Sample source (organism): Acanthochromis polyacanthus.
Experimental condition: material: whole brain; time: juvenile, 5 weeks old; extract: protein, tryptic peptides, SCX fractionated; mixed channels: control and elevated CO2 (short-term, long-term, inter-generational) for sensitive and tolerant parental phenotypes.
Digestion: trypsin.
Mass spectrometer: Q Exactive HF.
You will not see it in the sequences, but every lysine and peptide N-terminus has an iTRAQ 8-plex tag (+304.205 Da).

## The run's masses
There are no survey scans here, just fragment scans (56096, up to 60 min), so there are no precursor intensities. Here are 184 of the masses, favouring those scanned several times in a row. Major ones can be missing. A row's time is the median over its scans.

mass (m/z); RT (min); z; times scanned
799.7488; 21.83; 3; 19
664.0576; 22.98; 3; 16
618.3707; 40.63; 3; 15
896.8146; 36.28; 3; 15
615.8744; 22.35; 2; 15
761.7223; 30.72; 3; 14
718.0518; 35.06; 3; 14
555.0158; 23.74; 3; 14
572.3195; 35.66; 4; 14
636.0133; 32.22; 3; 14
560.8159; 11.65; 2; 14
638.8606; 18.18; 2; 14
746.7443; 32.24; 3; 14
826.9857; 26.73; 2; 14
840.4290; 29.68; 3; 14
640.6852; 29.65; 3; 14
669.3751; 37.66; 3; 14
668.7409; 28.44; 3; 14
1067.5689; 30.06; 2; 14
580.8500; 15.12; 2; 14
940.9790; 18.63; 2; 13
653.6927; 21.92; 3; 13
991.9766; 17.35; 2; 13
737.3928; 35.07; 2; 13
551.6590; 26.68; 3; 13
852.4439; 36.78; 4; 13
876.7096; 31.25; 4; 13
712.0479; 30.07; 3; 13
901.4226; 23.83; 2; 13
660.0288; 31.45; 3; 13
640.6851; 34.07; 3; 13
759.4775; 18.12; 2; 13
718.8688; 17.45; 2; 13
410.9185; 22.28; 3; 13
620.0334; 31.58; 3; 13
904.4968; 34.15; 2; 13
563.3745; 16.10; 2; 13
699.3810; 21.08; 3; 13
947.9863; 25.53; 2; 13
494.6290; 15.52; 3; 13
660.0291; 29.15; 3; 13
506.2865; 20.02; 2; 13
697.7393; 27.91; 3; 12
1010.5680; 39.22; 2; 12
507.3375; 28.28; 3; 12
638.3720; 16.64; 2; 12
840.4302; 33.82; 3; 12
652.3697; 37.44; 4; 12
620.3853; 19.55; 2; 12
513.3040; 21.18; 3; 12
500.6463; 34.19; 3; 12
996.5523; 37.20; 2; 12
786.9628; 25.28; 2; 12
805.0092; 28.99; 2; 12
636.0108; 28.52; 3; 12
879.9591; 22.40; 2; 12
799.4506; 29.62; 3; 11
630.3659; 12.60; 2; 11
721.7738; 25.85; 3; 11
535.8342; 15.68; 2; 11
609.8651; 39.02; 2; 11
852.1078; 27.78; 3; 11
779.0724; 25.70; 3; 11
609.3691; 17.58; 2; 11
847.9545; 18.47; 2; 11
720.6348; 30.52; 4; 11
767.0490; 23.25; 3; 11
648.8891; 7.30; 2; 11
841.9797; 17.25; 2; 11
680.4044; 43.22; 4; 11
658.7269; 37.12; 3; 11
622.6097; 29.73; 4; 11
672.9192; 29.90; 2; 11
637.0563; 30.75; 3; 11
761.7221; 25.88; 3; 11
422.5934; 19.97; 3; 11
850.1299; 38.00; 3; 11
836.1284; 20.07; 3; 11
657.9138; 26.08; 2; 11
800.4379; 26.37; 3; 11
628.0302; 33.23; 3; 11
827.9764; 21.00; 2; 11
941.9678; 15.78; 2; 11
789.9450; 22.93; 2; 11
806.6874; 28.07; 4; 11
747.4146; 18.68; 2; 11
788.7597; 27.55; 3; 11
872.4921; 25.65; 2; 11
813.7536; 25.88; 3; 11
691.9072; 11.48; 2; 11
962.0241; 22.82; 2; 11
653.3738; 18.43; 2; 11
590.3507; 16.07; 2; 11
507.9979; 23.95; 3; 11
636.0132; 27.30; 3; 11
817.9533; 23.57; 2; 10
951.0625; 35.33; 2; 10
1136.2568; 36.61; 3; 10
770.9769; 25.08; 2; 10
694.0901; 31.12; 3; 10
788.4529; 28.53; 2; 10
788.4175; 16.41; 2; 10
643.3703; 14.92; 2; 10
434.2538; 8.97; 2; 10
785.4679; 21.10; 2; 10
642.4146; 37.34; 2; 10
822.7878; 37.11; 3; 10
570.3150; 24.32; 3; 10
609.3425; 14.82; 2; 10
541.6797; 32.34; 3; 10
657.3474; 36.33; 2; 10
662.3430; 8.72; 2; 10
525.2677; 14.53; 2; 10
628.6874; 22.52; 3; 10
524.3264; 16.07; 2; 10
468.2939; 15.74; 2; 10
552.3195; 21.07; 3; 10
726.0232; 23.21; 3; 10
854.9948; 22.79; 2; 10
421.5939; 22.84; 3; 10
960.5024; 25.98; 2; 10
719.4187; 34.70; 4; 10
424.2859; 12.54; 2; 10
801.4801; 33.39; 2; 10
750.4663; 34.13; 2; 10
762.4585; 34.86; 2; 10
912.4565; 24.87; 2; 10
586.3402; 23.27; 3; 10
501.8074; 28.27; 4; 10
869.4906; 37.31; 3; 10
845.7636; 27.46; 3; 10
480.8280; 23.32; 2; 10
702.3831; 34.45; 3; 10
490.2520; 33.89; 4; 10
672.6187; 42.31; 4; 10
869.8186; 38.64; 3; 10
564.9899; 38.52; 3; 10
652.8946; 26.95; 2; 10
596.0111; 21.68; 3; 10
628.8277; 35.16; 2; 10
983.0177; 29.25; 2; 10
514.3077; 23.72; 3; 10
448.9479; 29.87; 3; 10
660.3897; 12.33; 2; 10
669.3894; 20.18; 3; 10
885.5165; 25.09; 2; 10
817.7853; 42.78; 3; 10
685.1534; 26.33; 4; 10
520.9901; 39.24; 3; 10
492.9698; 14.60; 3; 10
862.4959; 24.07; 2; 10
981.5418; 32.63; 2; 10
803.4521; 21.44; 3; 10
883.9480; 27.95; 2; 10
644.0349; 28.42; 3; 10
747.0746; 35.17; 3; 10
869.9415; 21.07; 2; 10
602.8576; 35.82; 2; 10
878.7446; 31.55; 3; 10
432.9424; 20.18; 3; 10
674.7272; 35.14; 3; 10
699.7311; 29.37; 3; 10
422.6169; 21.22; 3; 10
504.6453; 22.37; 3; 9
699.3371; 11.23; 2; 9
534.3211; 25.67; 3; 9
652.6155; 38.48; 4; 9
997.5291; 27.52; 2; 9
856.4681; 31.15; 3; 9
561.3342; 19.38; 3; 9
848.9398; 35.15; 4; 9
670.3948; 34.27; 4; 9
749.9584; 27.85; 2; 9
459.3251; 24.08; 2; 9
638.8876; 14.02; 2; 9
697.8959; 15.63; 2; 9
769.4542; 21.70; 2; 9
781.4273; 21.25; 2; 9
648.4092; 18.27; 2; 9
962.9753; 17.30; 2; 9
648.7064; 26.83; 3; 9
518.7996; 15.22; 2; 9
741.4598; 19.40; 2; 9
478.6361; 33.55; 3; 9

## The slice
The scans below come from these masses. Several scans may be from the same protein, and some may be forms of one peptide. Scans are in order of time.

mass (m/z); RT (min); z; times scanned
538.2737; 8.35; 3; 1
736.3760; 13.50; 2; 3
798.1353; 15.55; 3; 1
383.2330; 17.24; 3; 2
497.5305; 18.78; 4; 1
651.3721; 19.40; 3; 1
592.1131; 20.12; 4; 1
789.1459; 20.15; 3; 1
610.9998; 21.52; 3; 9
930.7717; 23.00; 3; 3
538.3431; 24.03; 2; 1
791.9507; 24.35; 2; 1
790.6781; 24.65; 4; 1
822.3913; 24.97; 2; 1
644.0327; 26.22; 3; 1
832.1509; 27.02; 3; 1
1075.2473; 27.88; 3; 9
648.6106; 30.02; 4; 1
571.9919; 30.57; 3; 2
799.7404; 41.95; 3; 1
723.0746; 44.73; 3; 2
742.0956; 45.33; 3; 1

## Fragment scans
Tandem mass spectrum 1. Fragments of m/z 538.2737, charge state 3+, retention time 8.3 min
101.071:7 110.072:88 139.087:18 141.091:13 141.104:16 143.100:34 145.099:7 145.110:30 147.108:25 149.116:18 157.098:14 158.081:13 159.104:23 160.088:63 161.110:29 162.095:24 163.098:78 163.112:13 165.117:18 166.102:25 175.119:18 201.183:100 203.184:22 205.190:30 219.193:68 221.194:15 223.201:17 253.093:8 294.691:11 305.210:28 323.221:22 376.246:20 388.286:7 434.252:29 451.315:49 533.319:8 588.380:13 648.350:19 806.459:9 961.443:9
Annotation: none made
Rank 1: unassigned

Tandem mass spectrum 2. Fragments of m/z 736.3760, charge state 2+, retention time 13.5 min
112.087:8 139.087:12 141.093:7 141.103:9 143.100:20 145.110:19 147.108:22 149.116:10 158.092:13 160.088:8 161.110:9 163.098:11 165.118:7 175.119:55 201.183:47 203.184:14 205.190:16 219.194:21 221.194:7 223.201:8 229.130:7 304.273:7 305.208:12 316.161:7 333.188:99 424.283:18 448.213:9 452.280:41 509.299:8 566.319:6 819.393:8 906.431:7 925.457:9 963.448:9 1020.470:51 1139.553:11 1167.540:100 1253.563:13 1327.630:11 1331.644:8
Annotation: 175.12 = y1+ +R | 333.19 = y3+ +SA | 448.21 = y4+ +D | 819.39 = y8+ | 906.43 = y9+ +S | 963.45 = y10+ +G | 1020.47 = y11+ +G | 452.28 = b1+ +F | 509.30 = b2+ +G | 566.32 = b3+ +G | 925.46 = b7+ | 1139.55 = b9+ +VD | 158.09 = y1-NH3+ | 229.13 = y2-NH3+ | 316.16 = y3-NH3+ | 424.28 = a1+ | 112.09 = imm(R-NH3)
Rank 1: FGGSGSQVDSAR
How sure: 0.99

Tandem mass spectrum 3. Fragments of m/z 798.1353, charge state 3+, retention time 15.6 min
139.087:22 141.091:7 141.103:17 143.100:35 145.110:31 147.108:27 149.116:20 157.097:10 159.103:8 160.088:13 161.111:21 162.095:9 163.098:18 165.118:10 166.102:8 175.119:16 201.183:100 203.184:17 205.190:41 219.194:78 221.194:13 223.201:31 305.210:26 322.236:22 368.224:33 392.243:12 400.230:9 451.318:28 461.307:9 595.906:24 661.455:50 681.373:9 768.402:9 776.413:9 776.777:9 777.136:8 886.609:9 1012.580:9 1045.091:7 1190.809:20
Annotation: 451.32 = y1+ +K | 661.46 = y3+ +PL | 1190.81 = y5+ +PK | 595.91 = y5++ | 392.24 = b1+ +S | 681.37 = b4+ +STT | 768.40 = b5+ +S | 305.21 = tag ion
Rank 1: SSTTSM(ox)TSVPKPLK
How sure: 0.90

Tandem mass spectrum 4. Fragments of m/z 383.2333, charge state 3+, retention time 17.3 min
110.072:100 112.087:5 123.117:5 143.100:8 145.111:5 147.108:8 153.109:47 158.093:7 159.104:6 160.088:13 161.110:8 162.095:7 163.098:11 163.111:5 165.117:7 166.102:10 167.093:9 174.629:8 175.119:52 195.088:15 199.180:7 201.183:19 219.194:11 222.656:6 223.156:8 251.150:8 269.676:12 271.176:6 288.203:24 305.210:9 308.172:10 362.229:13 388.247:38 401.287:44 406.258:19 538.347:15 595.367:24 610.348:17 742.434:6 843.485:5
Annotation: 175.12 = y1+ +R | 288.20 = y2+ +L | 401.29 = y3+ +L | 538.35 = y4+ +H | 269.68 = y4++ | 595.37 = y5+ +G | 742.43 = y6+ +F | 406.26 = b1+ +T | 610.35 = b3+ +FG | 158.09 = y1-NH3+ | 271.18 = y2-NH3+ | 167.09 = int GH-CO | 195.09 = int GH | 223.16 = int HL-CO | 251.15 = int HL | 308.17 = int GHL | 110.07 = imm(H) | 112.09 = imm(R-NH3) | 305.21 = tag ion
Rank 1: TFGHLLR
How sure: 0.99

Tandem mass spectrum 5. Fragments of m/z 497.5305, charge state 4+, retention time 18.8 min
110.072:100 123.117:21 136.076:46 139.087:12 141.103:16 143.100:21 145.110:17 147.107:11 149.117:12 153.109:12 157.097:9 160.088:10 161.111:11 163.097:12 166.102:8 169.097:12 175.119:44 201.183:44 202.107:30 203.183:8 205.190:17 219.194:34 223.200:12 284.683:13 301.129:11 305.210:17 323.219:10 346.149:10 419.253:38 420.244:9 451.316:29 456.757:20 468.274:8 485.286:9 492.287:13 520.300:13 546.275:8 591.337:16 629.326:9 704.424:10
Annotation: 175.12 = y1+ +R | 492.29 = y8++ | 419.25 = b1+ +N | 520.30 = b2+ +T | 591.34 = b3+ +A | 704.42 = b4+ +L | 110.07 = imm(H) | 136.08 = imm(Y) | 305.21 = tag ion
Rank 1: NTALYHPALEELRR
How sure: 0.90

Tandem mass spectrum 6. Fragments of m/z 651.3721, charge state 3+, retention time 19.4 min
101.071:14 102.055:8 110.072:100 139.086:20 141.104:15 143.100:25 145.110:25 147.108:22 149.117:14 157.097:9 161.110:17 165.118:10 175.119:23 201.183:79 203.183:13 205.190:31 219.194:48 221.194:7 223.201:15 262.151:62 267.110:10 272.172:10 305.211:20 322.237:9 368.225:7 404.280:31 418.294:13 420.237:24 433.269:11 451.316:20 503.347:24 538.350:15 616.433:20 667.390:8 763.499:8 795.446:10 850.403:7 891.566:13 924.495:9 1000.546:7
Annotation: 451.32 = y1+ +K | 538.35 = y2+ +S | 667.39 = y3+ +E | 795.45 = y4+ +Q | 924.50 = y5+ +E | 404.28 = b1+ +V | 503.35 = b2+ +V | 616.43 = b3+ +I | 763.50 = b4+ +F | 891.57 = b5+ +Q | 101.07 = imm(Q) | 102.06 = imm(E) | 110.07 = imm(H) | 305.21 = tag ion
Rank 1: VVIFQHEQESK
How sure: 0.99

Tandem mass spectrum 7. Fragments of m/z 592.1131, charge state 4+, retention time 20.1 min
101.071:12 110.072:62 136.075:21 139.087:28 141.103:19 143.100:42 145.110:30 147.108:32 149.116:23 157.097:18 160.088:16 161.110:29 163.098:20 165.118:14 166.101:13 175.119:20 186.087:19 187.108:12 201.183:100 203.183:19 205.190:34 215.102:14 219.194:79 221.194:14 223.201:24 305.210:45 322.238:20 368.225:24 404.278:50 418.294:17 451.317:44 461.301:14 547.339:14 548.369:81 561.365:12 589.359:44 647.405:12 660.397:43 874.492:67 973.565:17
Annotation: 451.32 = y1+ +K | 548.37 = y2+ +P | 647.41 = y7++ | 404.28 = b1+ +V | 461.30 = b2+ +G | 589.36 = b3+ +Q | 660.40 = b4+ +A | 874.49 = b6+ +VD | 973.57 = b7+ +V | 561.37 = a3+ | 101.07 = imm(Q) | 305.21 = tag ion
Rank 1: VGQAVDVVGQAGKPK
How sure: 0.99

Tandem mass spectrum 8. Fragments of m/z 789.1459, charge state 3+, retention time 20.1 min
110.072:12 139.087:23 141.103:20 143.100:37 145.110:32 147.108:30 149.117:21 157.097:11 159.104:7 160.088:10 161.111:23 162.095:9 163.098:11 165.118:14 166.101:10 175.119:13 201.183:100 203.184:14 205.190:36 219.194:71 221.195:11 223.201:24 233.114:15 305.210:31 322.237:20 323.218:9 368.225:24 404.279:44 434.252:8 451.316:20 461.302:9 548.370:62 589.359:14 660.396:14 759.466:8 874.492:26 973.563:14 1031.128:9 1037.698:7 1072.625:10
Same neutral mass as scan 7, in a different charge state and at about the same time. Shared peaks include scan 7's b1+, b2+, b3+, b4+, b6+, b7+, y1+ and y2+.
Annotation: 451.32 = y1+ +K | 548.37 = y2+ +P | 1037.70 = y4+ +GK | 404.28 = b1+ +V | 461.30 = b2+ +G | 589.36 = b3+ +Q | 660.40 = b4+ +A | 759.47 = b5+ +V | 874.49 = b6+ +D | 973.56 = b7+ +V | 1072.63 = b8+ +V | 305.21 = tag ion
Rank 1: VGQAVDVVGQAGKPK
How sure: 0.99

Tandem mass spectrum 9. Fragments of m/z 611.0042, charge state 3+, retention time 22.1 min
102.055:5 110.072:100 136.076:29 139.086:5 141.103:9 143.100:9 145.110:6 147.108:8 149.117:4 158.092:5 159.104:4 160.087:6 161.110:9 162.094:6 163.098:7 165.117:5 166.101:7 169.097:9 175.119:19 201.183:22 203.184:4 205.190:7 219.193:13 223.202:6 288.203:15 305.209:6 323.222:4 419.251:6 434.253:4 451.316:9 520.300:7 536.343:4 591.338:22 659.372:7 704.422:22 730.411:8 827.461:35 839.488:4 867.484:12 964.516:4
Against scan 5, the neutral mass is about 156.10 Da lighter. Recurring here: scan 5's b1+, b2+, b3+, b4+ and y1+.
Annotation: 175.12 = y1+ +R | 288.20 = y2+ +L | 659.37 = y5+ +LEE | 730.41 = y6+ +A | 827.46 = y7+ +P | 964.52 = y8+ +H | 419.25 = b1+ +N | 520.30 = b2+ +T | 591.34 = b3+ +A | 704.42 = b4+ +L | 867.48 = b5+ +Y | 158.09 = y1-NH3+ | 839.49 = a5+ | 141.10 = int PA-CO | 169.10 = int PA | 102.06 = imm(E) | 110.07 = imm(H) | 136.08 = imm(Y)
Rank 1: NTALYHPALEELR
How sure: 0.99

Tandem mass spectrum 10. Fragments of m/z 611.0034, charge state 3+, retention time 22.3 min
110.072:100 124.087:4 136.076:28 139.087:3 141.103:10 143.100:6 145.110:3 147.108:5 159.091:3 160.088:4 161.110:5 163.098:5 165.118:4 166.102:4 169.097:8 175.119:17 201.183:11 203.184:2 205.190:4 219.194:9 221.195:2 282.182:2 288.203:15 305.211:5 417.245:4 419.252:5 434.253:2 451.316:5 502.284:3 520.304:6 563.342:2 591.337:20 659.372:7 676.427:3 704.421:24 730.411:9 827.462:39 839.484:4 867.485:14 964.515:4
The same precursor as scan 9 and at about the same time. Shared peaks include scan 9's b4+, b5+, y1+, y2+, y5+, y6+, y7+ and y8+.
Annotation: 175.12 = y1+ +R | 288.20 = y2+ +L | 417.25 = y3+ +E | 659.37 = y5+ +LE | 730.41 = y6+ +A | 827.46 = y7+ +P | 964.52 = y8+ +H | 419.25 = b1+ +N | 520.30 = b2+ +T | 591.34 = b3+ +A | 704.42 = b4+ +L | 867.49 = b5+ +Y | 563.34 = a3+ | 676.43 = a4+ | 141.10 = int PA-CO | 169.10 = int PA | 282.18 = int PAL | 110.07 = imm(H) | 136.08 = imm(Y) | 305.21 = tag ion
Rank 1: NTALYHPALEELR
How sure: 0.99

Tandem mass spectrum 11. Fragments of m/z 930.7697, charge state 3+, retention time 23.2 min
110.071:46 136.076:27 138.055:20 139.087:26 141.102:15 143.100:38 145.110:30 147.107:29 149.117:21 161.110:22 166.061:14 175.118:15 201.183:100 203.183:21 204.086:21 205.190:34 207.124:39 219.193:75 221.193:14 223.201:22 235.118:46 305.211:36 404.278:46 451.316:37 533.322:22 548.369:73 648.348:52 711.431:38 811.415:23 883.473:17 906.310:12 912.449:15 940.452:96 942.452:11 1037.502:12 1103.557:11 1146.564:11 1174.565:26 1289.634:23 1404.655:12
Annotation: none made
Rank 1: no reliable match

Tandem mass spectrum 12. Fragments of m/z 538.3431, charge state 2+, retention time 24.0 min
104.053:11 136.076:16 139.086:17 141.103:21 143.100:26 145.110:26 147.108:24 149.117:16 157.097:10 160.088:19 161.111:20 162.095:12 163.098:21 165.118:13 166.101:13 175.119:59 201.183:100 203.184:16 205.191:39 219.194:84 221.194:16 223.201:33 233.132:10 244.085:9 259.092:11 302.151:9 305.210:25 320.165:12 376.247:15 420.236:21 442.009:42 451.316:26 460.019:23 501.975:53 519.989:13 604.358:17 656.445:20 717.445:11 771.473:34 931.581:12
Annotation: 175.12 = y1+ +R | 376.25 = b1+ +A | 604.36 = b3+ +VE | 717.45 = b4+ +I | 305.21 = tag ion
Rank 1: AVEILAR
How sure: 0.45
Alternative assignments: DLAILAR (prob. 0.15); none of these (prob. 0.40)
More than one peptide fits the precursor and some of the fragments.

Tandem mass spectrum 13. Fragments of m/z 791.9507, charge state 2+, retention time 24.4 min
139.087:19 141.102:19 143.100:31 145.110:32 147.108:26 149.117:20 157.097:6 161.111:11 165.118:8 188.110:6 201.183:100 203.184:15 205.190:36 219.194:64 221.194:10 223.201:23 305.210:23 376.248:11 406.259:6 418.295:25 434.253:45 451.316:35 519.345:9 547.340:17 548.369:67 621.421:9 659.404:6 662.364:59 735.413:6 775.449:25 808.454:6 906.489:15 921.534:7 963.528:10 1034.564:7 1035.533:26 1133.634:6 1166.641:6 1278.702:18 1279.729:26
Annotation: 451.32 = y1+ +K | 548.37 = y2+ +P | 808.45 = y4+ +ME | 921.53 = y5+ +I | 434.25 = b1+ +E | 547.34 = b2+ +L | 662.36 = b3+ +D | 775.45 = b4+ +I | 906.49 = b5+ +M | 1035.53 = b6+ +E | 659.40 = y3-H2O+ | 406.26 = a1+ | 519.35 = a2+ | 305.21 = tag ion
Rank 1: ELDIMEPK
How sure: 0.99
Another precursor seems to contribute: LTSEIDAVK, charge 2, m/z 792.47; its peaks: 621.42 = y3+ | 735.41 = b4+ | 963.53 = b6+ | 1034.56 = b7+ | 1133.63 = b8+

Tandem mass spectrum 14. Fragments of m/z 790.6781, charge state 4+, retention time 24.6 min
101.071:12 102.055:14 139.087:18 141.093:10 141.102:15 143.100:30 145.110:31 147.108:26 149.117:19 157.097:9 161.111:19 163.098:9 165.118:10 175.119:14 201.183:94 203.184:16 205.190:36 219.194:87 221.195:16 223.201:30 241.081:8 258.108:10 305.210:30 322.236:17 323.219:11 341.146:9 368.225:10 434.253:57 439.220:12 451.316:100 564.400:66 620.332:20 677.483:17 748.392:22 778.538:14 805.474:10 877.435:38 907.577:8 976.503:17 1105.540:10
Annotation: 451.32 = y1+ +K | 564.40 = y2+ +L | 677.48 = y3+ +L | 778.54 = y4+ +T | 907.58 = y5+ +E | 434.25 = b1+ +E | 620.33 = b2+ +W | 748.39 = b3+ +Q | 877.44 = b4+ +E | 976.50 = b5+ +V | 1105.54 = b6+ +E | 101.07 = imm(Q) | 102.06 = imm(E) | 305.21 = tag ion
Rank 1: EWQEVEENDKTQQETLLK
How sure: 0.99

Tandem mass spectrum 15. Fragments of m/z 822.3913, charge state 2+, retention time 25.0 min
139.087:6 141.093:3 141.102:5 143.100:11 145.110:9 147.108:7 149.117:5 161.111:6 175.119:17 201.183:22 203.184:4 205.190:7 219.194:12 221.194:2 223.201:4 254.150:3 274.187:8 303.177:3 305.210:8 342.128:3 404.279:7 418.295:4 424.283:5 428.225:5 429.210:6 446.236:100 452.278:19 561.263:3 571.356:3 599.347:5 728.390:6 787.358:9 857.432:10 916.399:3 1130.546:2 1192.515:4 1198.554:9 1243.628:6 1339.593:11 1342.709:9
Annotation: 175.12 = y1+ +R | 446.24 = y4+ +PSS | 561.26 = y5+ +D | 787.36 = y7+ +PE | 916.40 = y8+ +E | 1192.52 = y10+ +FE | 452.28 = b1+ +F | 599.35 = b2+ +F | 728.39 = b3+ +E | 857.43 = b4+ +E | 1198.55 = b7+ +PED | 428.23 = y4-H2O+ | 429.21 = y4-NH3+ | 424.28 = a1+ | 571.36 = a2+ | 342.13 = int PED | 305.21 = tag ion
Rank 1: FFEEPEDPSSR
How sure: 0.99

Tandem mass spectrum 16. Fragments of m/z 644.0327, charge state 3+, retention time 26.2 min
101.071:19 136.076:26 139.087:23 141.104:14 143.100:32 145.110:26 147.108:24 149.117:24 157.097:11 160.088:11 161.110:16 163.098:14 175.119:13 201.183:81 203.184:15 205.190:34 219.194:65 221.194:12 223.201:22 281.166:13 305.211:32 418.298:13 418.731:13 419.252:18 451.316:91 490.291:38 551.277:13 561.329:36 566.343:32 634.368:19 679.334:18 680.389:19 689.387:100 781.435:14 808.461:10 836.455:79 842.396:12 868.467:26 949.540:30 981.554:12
Annotation: 451.32 = y1+ +K | 566.34 = y2+ +D | 680.39 = y3+ +N | 781.44 = y4+ +T | 868.47 = y5+ +S | 981.55 = y6+ +L | 419.25 = b1+ +N | 490.29 = b2+ +A | 561.33 = b3+ +A | 689.39 = b4+ +Q | 836.46 = b5+ +F | 949.54 = b6+ +L | 808.46 = a5+ | 101.07 = imm(Q) | 305.21 = tag ion
Rank 1: NAAQFLLSTNDK
How sure: 0.99

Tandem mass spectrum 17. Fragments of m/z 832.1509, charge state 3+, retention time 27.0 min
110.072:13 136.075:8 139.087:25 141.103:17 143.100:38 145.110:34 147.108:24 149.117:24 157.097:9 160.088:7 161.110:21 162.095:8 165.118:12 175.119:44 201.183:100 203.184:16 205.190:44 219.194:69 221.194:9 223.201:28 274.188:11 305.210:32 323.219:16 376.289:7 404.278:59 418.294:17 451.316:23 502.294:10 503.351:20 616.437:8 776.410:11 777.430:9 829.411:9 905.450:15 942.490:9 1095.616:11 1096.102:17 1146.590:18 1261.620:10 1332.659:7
Annotation: none made
Rank 1: unassigned

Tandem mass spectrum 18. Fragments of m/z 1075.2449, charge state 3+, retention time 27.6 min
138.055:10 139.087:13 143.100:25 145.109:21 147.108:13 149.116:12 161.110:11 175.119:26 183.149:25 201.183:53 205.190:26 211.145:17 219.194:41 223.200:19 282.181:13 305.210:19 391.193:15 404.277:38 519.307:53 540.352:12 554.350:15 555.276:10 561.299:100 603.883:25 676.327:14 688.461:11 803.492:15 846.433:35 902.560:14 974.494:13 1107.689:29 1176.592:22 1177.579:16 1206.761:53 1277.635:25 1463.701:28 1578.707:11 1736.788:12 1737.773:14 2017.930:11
Annotation: none made
Rank 1: unidentified

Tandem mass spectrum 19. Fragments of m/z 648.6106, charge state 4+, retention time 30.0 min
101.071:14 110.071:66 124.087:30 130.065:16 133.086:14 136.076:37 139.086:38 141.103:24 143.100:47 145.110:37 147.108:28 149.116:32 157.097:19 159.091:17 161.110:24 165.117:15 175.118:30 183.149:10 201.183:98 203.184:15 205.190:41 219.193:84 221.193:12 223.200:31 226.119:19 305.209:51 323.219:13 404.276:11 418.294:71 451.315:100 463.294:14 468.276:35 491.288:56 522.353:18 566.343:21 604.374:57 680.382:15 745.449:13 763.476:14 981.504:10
Annotation: 451.32 = y1+ +K | 566.34 = y2+ +D | 680.38 = y3+ +N | 491.29 = b1+ +W | 604.37 = b2+ +L | 463.29 = a1+ | 101.07 = imm(Q) | 110.07 = imm(H) | 159.09 = imm(W) | 305.21 = tag ion
Rank 1: WLPQQNAAHFLLSTNDK
How sure: 0.90

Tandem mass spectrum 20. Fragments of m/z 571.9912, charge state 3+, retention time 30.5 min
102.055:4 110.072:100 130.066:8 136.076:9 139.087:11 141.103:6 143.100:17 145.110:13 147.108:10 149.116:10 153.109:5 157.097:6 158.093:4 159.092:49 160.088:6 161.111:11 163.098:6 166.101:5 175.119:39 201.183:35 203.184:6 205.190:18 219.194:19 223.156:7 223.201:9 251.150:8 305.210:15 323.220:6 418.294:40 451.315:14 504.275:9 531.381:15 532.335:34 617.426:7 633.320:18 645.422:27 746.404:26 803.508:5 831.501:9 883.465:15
Annotation: 175.12 = y1+ +R | 504.28 = y4+ +ITD | 633.32 = y5+ +E | 746.40 = y6+ +L | 883.47 = y7+ +H | 418.29 = b1+ +I | 532.34 = b2+ +N | 645.42 = b3+ +L | 831.50 = b4+ +W | 158.09 = y1-NH3+ | 617.43 = a3+ | 803.51 = a4+ | 223.16 = int HL-CO | 251.15 = int HL | 102.06 = imm(E) | 110.07 = imm(H) | 159.09 = imm(W) | 305.21 = tag ion
Rank 1: INLWHLEITDR
How sure: 0.99

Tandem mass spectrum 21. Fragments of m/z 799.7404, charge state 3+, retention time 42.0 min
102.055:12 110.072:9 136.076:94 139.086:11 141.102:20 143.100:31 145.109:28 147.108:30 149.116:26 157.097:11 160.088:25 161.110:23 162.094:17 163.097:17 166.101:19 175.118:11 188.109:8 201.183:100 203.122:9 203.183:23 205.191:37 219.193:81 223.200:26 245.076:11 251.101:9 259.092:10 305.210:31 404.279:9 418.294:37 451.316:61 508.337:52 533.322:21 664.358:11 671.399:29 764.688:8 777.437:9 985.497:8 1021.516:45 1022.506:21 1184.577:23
Annotation: 451.32 = y1+ +K | 508.34 = y2+ +G | 671.40 = y3+ +Y | 418.29 = b1+ +L | 533.32 = b2+ +D | 664.36 = b3+ +M | 777.44 = b4+ +L | 1021.52 = b6+ +ED | 1184.58 = b7+ +Y | 102.06 = imm(E) | 136.08 = imm(Y) | 305.21 = tag ion
Rank 1: LDMLEDYIDENAYGK
How sure: 0.99

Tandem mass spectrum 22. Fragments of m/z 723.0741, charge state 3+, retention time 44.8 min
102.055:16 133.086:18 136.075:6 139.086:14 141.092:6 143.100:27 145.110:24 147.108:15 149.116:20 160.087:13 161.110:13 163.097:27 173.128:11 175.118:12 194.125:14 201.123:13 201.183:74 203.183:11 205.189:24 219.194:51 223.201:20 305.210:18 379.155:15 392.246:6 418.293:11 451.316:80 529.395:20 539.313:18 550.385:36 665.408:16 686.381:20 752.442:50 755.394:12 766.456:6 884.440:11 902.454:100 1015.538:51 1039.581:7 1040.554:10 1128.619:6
Annotation: 451.32 = y1+ +K | 550.39 = y2+ +V | 665.41 = y3+ +D | 752.44 = y4+ +S | 1039.58 = y7+ +SSI | 392.25 = b1+ +S | 539.31 = b2+ +F | 686.38 = b3+ +F | 902.45 = b5+ +SE | 1015.54 = b6+ +I | 1128.62 = b7+ +I | 755.39 = b4-H2O+ | 884.44 = b5-H2O+ | 173.13 = int IS-CO | 201.12 = int IS | 102.06 = imm(E) | 305.21 = tag ion
Rank 1: SFFSEIISSISDVK
How sure: 0.99

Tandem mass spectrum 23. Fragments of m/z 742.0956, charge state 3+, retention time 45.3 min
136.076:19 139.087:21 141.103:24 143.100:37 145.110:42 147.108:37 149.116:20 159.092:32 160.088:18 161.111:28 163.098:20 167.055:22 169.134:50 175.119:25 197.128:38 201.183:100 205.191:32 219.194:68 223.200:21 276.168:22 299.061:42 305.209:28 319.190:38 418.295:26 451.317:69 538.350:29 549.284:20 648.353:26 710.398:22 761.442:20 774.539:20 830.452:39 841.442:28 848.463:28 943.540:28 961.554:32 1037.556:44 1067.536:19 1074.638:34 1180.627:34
Annotation: 451.32 = y1+ +K | 538.35 = y2+ +S | 710.40 = y4+ +GD | 841.44 = y5+ +M | 1037.56 = y7+ +PV | 549.28 = b2+ +ED | 648.35 = b3+ +V | 761.44 = b4+ +L | 848.46 = b5+ +S | 961.55 = b6+ +L | 1074.64 = b7+ +L | 830.45 = b5-H2O+ | 943.54 = b6-H2O+
Rank 1: EDVLSLLLPVMGDSK
How sure: 0.99

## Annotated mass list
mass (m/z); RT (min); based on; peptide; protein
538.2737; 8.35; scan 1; unknown; -
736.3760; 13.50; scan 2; FGGSGSQVDSAR; 26S proteasome non-ATPase regulatory subunit 2 (A0A3Q1F3H4)
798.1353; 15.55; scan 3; SSTTSM(ox)TSVPKPLK; 26S proteasome non-ATPase regulatory subunit 2 (A0A3Q1F3H4)
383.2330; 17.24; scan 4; TFGHLLR; 26S proteasome non-ATPase regulatory subunit 2 (A0A3Q1F3H4)
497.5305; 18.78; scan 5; NTALYHPALEELRR; 26S proteasome non-ATPase regulatory subunit 2 (A0A3Q1F3H4)
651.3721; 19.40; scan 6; VVIFQHEQESK; Serine/threonine-protein phosphatase 2A 55 kDa regulatory subunit B (A0A3Q1GMB9)
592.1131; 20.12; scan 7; VGQAVDVVGQAGKPK; 26S proteasome non-ATPase regulatory subunit 2 (A0A3Q1F3H4)
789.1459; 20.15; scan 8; VGQAVDVVGQAGKPK; 26S proteasome non-ATPase regulatory subunit 2 (A0A3Q1F3H4)
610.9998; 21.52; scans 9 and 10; NTALYHPALEELR; 26S proteasome non-ATPase regulatory subunit 2 (A0A3Q1F3H4)
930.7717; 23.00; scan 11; unknown; -
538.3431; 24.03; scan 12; AVEILAR (only a guess); -
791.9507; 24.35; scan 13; ELDIMEPK; 26S proteasome non-ATPase regulatory subunit 2 (A0A3Q1F3H4)
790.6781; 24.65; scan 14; EWQEVEENDKTQQETLLK; 26S proteasome non-ATPase regulatory subunit 2 (A0A3Q1F3H4)
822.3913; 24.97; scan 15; FFEEPEDPSSR; Serine/threonine-protein phosphatase 2A 55 kDa regulatory subunit B (A0A3Q1GMB9)
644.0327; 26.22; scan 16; NAAQFLLSTNDK; a variant or close relative of Serine/threonine-protein phosphatase 2A 55 kDa regulatory subunit B (A0A3Q1GMB9)
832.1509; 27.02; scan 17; unknown; -
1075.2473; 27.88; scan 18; unknown; -
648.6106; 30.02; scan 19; WLPQQNAAHFLLSTNDK; Serine/threonine-protein phosphatase 2A 55 kDa regulatory subunit B (A0A3Q1GMB9)
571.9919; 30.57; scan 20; INLWHLEITDR; Serine/threonine-protein phosphatase 2A 55 kDa regulatory subunit B (A0A3Q1GMB9)
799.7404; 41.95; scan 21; LDMLEDYIDENAYGK; 26S proteasome non-ATPase regulatory subunit 2 (A0A3Q1F3H4)
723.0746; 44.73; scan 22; SFFSEIISSISDVK; Serine/threonine-protein phosphatase 2A 55 kDa regulatory subunit B (A0A3Q1GMB9)
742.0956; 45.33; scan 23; EDVLSLLLPVMGDSK; 26S proteasome non-ATPase regulatory subunit 2 (A0A3Q1F3H4)

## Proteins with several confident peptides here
- Scans 2, 3, 4, 5, 7, 8, 9, 10, 13, 14, 21 and 23: 10 peptides of 26S proteasome non-ATPase regulatory subunit 2 (A0A3Q1F3H4). These scans cover residues 63-76, 80-93, 165-182, 210-224, 332-339, 354-365, 491-505, 672-678 and 844-858 of its 906 residues.
- Scans 6, 15, 16, 19, 20 and 22: 6 peptides of Serine/threonine-protein phosphatase 2A 55 kDa regulatory subunit B (A0A3Q1GMB9) or of its close relatives.